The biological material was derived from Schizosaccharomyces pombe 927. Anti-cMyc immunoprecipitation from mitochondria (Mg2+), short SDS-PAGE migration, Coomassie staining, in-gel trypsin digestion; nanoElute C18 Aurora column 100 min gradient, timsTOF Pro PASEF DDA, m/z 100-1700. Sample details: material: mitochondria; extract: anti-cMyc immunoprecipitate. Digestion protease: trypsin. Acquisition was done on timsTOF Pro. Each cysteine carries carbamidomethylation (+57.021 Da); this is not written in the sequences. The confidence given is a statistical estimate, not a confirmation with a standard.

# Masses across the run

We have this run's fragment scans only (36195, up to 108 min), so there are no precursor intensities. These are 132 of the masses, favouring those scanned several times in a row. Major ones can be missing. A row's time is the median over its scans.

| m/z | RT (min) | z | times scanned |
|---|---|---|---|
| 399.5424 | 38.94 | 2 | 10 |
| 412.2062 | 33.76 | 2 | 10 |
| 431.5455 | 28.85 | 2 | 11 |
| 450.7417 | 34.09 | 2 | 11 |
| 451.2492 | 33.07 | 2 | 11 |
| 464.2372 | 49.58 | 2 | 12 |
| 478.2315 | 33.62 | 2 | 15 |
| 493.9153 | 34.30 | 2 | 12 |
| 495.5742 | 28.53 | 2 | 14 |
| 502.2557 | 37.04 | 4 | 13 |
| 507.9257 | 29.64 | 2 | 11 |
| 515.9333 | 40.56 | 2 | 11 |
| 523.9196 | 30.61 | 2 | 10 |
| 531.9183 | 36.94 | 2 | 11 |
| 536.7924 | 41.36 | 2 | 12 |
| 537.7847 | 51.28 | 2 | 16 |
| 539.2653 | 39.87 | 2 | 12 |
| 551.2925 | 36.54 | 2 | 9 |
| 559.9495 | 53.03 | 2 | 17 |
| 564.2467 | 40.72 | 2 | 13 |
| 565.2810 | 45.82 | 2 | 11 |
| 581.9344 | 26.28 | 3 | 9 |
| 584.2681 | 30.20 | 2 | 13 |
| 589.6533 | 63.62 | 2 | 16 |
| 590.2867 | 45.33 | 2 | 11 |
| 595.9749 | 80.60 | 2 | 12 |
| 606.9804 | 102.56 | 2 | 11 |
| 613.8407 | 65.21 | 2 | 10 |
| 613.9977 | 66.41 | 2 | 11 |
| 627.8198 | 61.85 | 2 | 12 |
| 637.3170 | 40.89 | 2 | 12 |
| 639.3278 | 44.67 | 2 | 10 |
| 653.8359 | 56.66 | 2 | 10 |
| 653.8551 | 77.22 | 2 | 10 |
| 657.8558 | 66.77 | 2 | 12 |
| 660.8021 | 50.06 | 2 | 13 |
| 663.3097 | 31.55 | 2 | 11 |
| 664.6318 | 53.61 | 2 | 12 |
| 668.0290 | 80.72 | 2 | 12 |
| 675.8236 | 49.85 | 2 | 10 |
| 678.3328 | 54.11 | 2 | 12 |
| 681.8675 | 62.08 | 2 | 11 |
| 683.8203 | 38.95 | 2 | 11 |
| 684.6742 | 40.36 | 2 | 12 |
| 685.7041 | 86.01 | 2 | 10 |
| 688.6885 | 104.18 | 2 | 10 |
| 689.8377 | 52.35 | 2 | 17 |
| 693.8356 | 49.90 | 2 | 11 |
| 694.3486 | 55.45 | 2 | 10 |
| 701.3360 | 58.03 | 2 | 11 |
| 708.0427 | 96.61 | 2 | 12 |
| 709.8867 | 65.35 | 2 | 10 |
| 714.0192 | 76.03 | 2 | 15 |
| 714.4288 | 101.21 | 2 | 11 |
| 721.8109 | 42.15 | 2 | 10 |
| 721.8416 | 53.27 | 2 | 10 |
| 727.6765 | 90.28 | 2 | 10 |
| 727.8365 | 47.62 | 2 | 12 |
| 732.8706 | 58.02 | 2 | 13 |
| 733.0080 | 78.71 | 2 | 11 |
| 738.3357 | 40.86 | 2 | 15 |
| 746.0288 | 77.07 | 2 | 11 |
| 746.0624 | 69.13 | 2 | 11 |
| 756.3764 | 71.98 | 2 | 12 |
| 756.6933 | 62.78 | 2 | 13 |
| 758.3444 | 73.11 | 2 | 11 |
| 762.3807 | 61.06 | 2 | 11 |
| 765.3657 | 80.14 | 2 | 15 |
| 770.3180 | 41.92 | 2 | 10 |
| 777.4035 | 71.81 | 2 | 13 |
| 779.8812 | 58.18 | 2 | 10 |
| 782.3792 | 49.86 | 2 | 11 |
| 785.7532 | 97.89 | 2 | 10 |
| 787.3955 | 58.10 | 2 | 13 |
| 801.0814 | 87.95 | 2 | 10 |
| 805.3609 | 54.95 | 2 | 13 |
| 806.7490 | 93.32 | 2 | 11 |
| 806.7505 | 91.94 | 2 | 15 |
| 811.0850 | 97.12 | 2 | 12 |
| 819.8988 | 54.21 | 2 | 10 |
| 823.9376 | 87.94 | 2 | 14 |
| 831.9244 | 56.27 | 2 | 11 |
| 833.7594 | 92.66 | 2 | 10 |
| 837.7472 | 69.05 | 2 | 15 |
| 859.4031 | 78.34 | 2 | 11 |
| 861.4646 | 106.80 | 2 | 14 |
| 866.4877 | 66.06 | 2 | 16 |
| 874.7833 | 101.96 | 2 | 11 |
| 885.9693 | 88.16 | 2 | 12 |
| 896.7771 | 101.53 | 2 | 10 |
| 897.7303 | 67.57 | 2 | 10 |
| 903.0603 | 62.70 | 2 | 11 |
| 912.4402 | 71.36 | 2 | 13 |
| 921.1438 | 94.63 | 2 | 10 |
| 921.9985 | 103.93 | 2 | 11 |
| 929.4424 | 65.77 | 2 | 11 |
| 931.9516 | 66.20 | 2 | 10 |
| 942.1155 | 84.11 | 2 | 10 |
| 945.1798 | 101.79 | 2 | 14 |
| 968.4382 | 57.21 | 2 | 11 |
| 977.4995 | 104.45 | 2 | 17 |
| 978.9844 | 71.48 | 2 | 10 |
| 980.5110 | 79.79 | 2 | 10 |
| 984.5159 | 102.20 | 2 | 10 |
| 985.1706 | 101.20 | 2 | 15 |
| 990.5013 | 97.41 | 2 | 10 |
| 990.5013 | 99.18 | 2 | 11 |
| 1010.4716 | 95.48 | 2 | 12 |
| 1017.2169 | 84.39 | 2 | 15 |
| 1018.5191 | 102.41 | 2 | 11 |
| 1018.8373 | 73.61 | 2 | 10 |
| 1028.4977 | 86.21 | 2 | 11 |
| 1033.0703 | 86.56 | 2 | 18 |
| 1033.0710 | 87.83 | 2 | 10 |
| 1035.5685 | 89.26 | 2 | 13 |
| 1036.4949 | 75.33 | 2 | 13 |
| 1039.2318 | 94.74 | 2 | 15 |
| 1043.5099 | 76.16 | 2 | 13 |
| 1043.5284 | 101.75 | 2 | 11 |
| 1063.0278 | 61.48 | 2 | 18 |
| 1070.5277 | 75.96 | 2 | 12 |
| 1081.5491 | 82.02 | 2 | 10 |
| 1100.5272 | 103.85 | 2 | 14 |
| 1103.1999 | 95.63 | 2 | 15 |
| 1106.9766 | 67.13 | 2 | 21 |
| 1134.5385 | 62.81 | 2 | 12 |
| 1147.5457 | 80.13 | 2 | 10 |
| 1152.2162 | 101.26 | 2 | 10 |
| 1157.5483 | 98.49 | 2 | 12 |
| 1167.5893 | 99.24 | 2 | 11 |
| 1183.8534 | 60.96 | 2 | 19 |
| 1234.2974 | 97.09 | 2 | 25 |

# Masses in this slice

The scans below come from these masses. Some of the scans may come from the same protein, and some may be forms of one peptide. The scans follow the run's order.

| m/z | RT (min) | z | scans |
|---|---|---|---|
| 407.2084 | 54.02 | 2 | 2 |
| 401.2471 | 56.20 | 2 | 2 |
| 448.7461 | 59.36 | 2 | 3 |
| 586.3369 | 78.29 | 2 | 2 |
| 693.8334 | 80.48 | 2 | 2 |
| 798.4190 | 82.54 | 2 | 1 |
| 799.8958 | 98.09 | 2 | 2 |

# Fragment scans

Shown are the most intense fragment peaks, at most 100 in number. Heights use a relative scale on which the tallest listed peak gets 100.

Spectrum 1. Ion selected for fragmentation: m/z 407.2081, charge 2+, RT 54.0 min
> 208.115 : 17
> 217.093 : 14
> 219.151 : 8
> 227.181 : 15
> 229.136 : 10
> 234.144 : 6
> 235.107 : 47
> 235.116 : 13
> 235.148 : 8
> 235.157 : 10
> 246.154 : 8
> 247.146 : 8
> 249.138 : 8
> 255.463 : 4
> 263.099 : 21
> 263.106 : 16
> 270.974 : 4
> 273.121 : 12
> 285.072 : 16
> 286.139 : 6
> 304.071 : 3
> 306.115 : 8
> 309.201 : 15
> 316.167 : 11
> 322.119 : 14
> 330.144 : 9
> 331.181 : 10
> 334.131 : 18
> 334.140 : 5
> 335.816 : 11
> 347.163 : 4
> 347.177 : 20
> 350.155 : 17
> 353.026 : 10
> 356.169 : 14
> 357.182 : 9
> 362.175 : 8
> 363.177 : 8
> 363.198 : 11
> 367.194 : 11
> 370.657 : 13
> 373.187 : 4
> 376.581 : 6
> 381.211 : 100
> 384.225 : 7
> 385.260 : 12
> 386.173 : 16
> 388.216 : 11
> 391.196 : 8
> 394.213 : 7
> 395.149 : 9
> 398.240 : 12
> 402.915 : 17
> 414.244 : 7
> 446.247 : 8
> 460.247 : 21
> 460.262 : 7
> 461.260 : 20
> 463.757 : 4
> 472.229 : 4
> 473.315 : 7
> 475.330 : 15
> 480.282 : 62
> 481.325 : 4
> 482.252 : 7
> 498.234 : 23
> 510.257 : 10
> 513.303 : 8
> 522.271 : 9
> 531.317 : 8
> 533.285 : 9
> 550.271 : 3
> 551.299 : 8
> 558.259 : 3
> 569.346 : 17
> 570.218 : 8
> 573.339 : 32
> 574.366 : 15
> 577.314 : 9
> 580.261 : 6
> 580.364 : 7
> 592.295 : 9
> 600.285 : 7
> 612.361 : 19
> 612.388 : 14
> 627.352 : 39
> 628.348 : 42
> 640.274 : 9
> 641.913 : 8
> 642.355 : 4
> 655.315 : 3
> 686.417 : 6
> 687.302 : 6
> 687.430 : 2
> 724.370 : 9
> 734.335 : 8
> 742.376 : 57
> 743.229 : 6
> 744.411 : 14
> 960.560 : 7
Peptide call: ADFVFSK (99%)
Labelled peaks:
y2: 234.14
b3: 334.14
y6-NH3²⁺: 363.18
y3-H2O: 363.20
y3: 381.21
FVF internal: 394.21
y4: 480.28
y5: 627.35
y6-H2O: 724.37
y6: 742.38

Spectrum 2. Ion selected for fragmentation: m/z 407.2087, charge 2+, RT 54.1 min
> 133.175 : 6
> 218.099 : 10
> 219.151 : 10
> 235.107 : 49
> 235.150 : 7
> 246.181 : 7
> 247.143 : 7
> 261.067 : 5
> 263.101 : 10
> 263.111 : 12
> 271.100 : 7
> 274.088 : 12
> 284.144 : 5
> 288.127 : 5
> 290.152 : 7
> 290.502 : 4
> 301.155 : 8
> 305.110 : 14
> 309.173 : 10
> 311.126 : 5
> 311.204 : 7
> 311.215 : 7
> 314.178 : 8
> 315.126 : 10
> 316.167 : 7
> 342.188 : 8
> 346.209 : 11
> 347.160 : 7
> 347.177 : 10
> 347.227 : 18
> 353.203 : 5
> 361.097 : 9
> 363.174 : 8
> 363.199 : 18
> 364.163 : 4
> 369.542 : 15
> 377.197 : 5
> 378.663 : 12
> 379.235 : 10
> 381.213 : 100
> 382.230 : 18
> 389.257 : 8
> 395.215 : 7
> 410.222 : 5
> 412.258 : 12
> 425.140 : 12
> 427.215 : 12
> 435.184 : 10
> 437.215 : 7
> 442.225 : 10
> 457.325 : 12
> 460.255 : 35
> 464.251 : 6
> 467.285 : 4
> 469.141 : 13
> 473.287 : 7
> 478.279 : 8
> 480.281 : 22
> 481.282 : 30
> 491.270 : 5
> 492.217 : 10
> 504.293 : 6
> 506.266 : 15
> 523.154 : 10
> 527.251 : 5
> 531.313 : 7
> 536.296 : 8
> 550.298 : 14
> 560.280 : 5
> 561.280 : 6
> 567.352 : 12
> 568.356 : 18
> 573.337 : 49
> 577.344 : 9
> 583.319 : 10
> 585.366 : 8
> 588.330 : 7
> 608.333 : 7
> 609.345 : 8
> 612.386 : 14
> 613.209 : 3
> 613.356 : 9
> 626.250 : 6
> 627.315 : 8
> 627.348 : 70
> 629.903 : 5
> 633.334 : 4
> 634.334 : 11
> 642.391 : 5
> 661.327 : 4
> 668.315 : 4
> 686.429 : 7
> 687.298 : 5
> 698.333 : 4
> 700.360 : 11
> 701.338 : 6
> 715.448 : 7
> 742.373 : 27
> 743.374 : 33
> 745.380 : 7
Same precursor as scan 1 and at about the same time. The peaks in common include scan 1's y3, y4, y5 and y6.
Peptide call: ADFVFSK (95%)
Labelled peaks:
y5²⁺: 314.18
y6-NH3²⁺: 363.17
y3-H2O: 363.20
y3: 381.21
y4: 480.28
y5-H2O: 609.35
y5: 627.35
y6: 742.37

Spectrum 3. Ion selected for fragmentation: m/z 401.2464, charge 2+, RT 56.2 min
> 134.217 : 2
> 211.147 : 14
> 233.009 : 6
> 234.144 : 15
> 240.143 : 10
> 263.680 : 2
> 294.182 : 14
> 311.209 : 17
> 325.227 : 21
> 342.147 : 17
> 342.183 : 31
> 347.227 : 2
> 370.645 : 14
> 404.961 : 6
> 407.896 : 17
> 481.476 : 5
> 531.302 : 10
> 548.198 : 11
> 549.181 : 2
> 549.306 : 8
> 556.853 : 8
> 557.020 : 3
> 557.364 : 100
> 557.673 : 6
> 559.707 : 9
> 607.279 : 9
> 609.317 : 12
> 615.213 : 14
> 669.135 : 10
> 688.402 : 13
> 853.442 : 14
Peptide call: LMPIISK (99%)
Labelled peaks:
y2: 234.14
b3: 342.18
y3: 347.23
y5: 557.36
y6: 688.40

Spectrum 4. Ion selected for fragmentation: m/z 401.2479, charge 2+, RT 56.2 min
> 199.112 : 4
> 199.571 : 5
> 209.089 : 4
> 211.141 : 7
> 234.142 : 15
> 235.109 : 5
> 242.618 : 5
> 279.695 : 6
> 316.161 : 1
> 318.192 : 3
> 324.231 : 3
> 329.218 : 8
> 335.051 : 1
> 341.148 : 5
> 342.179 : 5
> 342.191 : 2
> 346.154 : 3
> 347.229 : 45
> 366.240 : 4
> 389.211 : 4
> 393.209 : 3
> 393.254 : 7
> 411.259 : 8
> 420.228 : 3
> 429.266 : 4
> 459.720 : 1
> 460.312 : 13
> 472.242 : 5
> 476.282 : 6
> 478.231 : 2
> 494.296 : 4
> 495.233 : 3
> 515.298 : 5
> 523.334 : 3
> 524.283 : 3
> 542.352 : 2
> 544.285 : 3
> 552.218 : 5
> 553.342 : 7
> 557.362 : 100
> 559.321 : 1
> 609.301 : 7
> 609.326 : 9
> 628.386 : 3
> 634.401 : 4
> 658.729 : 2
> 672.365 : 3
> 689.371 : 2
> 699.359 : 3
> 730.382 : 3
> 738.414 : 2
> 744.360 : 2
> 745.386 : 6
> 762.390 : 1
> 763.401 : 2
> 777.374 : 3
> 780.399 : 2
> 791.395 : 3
Same precursor as scan 3 and at about the same time. Shared peaks include scan 3's b3, y2, y3 and y5.
Peptide call: LMPIISK (95%)
Labelled peaks:
PI internal: 211.14
y2: 234.14
y3-H2O: 329.22
b3: 342.18
y3: 347.23
PIIS internal: 411.26
y4: 460.31
y5: 557.36

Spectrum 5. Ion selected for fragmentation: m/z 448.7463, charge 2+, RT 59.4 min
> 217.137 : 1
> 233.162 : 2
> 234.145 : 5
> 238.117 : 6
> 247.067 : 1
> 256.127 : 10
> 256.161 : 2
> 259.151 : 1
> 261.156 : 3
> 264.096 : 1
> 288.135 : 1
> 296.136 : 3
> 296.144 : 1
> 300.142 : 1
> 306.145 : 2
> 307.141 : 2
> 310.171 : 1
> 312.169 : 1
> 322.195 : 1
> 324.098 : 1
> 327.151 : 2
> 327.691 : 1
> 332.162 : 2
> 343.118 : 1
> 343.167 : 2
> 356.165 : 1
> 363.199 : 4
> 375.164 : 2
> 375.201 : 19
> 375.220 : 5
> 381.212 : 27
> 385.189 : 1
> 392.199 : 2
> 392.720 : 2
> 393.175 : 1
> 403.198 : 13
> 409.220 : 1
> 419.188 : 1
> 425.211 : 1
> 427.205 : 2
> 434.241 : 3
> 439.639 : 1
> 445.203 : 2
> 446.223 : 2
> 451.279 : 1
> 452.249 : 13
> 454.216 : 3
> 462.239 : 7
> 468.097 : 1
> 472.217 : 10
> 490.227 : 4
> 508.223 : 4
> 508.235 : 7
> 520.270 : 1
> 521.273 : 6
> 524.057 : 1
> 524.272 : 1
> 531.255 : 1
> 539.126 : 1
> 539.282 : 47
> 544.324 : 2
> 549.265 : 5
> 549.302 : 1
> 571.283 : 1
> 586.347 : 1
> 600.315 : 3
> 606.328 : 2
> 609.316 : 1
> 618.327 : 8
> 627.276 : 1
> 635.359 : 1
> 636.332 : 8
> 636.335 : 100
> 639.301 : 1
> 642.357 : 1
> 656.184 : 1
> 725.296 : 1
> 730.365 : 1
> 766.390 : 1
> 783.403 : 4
Peptide call: LFPSAFSK (99%)
Labelled peaks:
a2: 233.16
y2: 234.15
PSA-H2O internal: 238.12
PSA internal: 256.13
b2: 261.16
SAF-H2O internal: 288.14
SAF internal: 306.15
FPS internal: 332.16
y3-H2O: 363.20
y3: 381.21
SAFS internal: 393.18
FPSA internal: 403.20
y4-H2O: 434.24
y4: 452.25
PSAFS internal: 490.23
y5-H2O: 521.27
y5: 539.28
y6-H2O: 618.33
y6: 636.34
y7: 783.40

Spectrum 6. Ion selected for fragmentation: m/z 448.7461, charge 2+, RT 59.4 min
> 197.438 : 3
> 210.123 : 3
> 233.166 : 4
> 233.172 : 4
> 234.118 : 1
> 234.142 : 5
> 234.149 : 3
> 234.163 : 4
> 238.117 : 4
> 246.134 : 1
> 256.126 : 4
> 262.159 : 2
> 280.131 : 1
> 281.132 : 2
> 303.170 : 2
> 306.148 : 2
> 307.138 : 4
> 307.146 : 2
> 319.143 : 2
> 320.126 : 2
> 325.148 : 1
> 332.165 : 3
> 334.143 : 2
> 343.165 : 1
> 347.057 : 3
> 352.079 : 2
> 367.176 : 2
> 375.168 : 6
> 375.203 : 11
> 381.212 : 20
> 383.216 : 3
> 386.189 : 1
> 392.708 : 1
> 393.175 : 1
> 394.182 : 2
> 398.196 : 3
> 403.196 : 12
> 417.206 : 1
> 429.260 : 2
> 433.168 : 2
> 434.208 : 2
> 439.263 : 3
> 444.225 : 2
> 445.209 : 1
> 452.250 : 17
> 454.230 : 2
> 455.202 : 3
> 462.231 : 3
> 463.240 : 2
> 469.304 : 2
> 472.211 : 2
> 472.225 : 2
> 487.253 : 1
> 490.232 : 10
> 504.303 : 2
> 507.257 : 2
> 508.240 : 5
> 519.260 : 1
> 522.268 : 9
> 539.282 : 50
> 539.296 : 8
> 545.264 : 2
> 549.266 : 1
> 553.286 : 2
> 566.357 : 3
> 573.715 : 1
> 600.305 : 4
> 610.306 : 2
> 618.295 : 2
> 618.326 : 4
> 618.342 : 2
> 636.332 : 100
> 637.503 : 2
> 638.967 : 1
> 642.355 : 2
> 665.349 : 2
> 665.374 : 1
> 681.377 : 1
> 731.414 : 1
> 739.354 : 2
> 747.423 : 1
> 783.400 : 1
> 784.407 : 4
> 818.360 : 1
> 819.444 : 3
Same precursor as scan 5 and at about the same time. Shared peaks include that scan's y2, y3, y4, y5, y6 and y7.
Peptide call: LFPSAFSK (99%)
Labelled peaks:
a2: 233.17
y2: 234.14
PSA-H2O internal: 238.12
PSA internal: 256.13
y3: 381.21
SAFS internal: 393.18
FPSA internal: 403.20
y4: 452.25
y5: 539.28
y6-H2O: 618.33
y6: 636.33
y7: 783.40

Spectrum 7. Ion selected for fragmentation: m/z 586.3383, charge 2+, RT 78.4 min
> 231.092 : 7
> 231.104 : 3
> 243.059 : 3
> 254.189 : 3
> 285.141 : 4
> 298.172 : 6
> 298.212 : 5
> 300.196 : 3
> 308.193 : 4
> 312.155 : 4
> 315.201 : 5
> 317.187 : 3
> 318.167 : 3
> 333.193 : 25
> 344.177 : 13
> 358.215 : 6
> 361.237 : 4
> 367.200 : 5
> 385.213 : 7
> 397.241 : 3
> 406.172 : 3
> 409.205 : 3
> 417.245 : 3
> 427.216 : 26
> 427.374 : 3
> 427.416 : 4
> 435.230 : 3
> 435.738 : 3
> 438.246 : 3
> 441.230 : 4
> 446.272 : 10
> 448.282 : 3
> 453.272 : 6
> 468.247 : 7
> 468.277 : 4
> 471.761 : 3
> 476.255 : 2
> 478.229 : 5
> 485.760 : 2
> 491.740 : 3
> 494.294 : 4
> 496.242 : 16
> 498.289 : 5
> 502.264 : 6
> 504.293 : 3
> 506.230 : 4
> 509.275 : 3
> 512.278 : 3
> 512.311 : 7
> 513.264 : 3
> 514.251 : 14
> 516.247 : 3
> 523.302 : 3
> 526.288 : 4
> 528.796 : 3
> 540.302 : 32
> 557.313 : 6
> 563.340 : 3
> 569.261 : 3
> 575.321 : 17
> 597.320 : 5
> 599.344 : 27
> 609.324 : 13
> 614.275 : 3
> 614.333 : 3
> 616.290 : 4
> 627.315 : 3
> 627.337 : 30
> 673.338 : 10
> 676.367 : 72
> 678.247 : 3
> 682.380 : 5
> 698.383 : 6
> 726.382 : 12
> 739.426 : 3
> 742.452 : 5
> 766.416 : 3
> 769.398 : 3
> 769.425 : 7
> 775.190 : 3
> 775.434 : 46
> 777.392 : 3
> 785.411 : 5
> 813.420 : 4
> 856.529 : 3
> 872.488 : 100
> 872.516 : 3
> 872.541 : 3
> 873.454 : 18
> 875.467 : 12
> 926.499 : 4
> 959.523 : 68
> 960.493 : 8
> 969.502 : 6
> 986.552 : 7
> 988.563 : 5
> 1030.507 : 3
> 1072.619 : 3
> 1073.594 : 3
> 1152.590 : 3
Peptide call: VLSPVTELWK (99%)
Labelled peaks:
b3: 300.20
y2: 333.19
b4: 397.24
PVTE internal: 427.22
y3: 446.27
PVTEL internal: 540.30
y4-H2O: 557.31
y4: 575.32
y5: 676.37
PVTELW internal: 726.38
y6: 775.43
y7: 872.49
y8: 959.52
y9: 1072.62

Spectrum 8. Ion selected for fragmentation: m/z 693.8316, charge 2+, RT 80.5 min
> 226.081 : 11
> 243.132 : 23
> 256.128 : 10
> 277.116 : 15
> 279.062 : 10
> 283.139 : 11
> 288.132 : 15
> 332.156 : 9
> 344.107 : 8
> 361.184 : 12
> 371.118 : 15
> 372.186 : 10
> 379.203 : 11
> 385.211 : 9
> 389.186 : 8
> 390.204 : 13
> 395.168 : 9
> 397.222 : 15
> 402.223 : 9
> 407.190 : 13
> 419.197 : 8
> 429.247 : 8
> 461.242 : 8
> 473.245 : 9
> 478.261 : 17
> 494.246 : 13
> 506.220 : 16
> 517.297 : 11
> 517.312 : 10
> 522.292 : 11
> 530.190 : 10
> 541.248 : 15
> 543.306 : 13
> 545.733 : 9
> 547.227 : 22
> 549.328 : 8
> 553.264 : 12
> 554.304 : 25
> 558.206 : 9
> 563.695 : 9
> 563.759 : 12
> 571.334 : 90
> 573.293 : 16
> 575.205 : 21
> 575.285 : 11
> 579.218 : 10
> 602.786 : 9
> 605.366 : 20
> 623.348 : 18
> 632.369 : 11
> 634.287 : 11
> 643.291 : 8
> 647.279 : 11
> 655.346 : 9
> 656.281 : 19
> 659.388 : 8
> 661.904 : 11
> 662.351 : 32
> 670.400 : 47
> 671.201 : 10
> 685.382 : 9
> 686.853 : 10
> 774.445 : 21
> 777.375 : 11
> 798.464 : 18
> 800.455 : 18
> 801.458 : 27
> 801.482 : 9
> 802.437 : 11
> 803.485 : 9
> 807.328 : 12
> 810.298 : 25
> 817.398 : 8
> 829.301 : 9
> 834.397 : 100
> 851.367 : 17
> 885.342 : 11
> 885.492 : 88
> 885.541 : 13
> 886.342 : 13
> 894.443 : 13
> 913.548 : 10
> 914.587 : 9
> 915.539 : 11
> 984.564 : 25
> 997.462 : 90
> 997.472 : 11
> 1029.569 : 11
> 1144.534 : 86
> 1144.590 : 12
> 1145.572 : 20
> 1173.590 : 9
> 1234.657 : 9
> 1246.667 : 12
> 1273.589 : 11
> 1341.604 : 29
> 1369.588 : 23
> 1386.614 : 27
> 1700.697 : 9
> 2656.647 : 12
Peptide call: IEFYGDDTWLK (99%)
Labelled peaks:
b2: 243.13
b3-H2O: 372.19
y6²⁺: 389.19
b3: 390.20
y3-NH3: 429.25
b4: 553.26
y9-H2O²⁺: 563.76
y5: 662.35
y6: 777.38
y7: 834.40
y8: 997.46
y9: 1144.53
y10: 1273.59

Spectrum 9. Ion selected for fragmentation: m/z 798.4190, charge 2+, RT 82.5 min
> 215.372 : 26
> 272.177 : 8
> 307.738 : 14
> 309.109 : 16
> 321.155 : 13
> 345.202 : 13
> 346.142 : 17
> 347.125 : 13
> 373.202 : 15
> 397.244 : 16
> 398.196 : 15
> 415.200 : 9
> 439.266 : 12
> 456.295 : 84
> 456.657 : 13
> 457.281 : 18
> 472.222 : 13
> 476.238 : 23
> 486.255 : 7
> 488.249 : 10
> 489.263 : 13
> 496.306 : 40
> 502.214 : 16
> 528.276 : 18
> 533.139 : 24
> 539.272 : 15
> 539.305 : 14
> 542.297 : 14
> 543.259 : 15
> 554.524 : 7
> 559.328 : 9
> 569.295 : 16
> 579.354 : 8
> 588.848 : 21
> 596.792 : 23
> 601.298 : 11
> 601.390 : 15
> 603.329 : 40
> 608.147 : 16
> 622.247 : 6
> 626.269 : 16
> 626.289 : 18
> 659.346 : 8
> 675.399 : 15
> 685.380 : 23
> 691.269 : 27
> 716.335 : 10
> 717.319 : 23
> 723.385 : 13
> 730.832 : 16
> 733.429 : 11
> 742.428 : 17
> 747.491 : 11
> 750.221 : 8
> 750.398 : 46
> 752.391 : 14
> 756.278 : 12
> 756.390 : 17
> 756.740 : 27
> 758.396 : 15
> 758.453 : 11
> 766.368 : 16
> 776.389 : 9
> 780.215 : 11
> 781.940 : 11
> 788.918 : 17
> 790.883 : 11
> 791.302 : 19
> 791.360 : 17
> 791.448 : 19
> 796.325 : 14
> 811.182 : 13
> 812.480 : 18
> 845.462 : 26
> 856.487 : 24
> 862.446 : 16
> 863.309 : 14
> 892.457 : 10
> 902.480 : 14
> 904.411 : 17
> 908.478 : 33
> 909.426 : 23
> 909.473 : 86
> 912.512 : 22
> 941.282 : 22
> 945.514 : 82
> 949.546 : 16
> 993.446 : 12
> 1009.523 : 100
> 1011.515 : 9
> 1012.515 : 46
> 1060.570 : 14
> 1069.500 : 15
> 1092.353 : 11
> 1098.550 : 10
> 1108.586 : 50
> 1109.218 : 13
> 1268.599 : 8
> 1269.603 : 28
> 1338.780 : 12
Peptide call: TILCVTSAFM[Oxidation]PAIR (99%)
Labelled peaks:
y4-NH3: 439.27
y4: 456.30
b4: 488.25
y5: 603.33
y11-NH3²⁺: 626.29
y6: 750.40
y8: 908.48
y9-CH4SO: 945.51
y9: 1009.52
y10: 1108.59
y11: 1268.60

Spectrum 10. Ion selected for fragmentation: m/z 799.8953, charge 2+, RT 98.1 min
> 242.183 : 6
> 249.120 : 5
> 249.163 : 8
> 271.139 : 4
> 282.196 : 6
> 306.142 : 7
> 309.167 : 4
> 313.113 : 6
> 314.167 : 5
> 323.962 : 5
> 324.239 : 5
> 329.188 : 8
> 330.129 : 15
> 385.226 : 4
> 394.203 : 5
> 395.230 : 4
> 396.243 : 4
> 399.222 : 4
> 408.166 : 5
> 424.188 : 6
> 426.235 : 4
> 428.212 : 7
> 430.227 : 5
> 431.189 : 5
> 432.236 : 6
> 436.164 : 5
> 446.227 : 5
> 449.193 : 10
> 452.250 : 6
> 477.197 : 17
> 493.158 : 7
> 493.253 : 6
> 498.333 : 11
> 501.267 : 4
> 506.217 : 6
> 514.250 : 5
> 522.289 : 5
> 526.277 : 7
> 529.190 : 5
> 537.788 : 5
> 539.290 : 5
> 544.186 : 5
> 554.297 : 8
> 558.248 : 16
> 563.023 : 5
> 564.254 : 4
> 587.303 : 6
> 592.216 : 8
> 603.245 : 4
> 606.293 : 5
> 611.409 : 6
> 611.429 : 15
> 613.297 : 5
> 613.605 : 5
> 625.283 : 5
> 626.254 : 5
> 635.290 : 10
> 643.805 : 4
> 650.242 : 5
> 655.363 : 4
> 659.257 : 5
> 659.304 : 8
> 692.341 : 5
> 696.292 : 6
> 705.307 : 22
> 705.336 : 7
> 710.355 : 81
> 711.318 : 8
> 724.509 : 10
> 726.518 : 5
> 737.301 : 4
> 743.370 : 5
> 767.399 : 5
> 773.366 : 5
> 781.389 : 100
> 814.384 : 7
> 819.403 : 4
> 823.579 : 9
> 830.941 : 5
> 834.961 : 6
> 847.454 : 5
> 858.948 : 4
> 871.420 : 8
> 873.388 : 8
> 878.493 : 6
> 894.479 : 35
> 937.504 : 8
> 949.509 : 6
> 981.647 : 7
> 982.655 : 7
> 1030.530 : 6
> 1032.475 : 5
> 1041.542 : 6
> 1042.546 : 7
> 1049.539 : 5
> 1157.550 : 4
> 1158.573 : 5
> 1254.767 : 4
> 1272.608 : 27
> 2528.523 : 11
Peptide call: DIVDDFIAPSTFMK (90%)
Labelled peaks:
VDD internal: 330.13
VDDF internal: 477.20
y4: 526.28
b5: 558.25
y5: 613.30
y6-H2O: 692.34
b6: 705.31
y6: 710.36
y7: 781.39
b8-H2O: 871.42
y8: 894.48
y9: 1041.54

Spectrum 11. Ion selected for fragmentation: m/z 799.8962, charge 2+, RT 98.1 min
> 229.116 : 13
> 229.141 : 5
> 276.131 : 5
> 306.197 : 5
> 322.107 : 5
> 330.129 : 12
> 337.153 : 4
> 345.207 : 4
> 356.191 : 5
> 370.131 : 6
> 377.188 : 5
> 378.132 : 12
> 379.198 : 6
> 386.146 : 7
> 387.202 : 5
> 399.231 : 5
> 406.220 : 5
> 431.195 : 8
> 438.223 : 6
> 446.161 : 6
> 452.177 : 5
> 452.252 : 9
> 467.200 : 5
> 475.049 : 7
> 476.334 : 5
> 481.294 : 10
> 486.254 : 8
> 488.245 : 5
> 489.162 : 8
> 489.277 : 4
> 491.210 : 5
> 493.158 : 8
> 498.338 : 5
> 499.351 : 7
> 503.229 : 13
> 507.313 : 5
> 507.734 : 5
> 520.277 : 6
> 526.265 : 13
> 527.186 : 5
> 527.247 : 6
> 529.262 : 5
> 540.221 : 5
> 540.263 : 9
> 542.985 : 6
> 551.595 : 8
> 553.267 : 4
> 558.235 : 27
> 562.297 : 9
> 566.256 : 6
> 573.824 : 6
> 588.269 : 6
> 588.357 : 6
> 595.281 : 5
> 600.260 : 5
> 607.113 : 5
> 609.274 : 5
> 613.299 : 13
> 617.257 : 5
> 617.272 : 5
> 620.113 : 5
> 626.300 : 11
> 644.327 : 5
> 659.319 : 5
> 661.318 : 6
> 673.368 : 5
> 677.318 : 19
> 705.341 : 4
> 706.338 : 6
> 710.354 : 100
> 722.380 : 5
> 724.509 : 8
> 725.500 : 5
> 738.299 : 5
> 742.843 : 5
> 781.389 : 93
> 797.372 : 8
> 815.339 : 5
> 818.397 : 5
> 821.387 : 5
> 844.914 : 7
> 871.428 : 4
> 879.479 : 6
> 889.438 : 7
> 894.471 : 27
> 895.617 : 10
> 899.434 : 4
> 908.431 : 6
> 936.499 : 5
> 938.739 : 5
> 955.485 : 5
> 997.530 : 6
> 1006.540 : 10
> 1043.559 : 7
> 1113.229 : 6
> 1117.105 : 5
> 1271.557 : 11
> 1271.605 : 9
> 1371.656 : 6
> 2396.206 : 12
The same precursor as scan 10 and at about the same time. Recurring here: scan 10's b5, y4, y5, y6, y7 and y8.
Peptide call: DIVDDFIAPSTFMK (99%)
Labelled peaks:
b2: 229.12
VDD internal: 330.13
DDFI internal: 491.21
y4: 526.27
b5-H2O: 540.22
b5: 558.24
y5-H2O: 595.28
y5: 613.30
y12-NH3²⁺: 677.32
y6: 710.35
y7: 781.39
b7: 818.40
b8-H2O: 871.43
b8: 889.44
y8: 894.47
y11: 1271.61

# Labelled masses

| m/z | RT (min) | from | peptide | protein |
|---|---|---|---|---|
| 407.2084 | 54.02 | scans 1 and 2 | ADFVFSK | las21 |
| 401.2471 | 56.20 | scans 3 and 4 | LMPIISK | las21 |
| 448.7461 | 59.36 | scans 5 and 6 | LFPSAFSK | las21 |
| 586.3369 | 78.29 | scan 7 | VLSPVTELWK | las21 |
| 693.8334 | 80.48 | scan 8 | IEFYGDDTWLK | las21 |
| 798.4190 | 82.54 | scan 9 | TILCVTSAFM[Oxidation]PAIR | las21 |
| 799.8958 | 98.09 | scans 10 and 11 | DIVDDFIAPSTFMK | las21 |

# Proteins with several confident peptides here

- Scans 1, 2, 3, 4, 5, 6, 7, 8, 9, 10 and 11: 7 peptides of GPI ethanolamine phosphate transferase 2 (las21, Q09782). These scans cover residues 58-64, 142-160, 331-340, 504-531 and 549-555 of its 758 residues.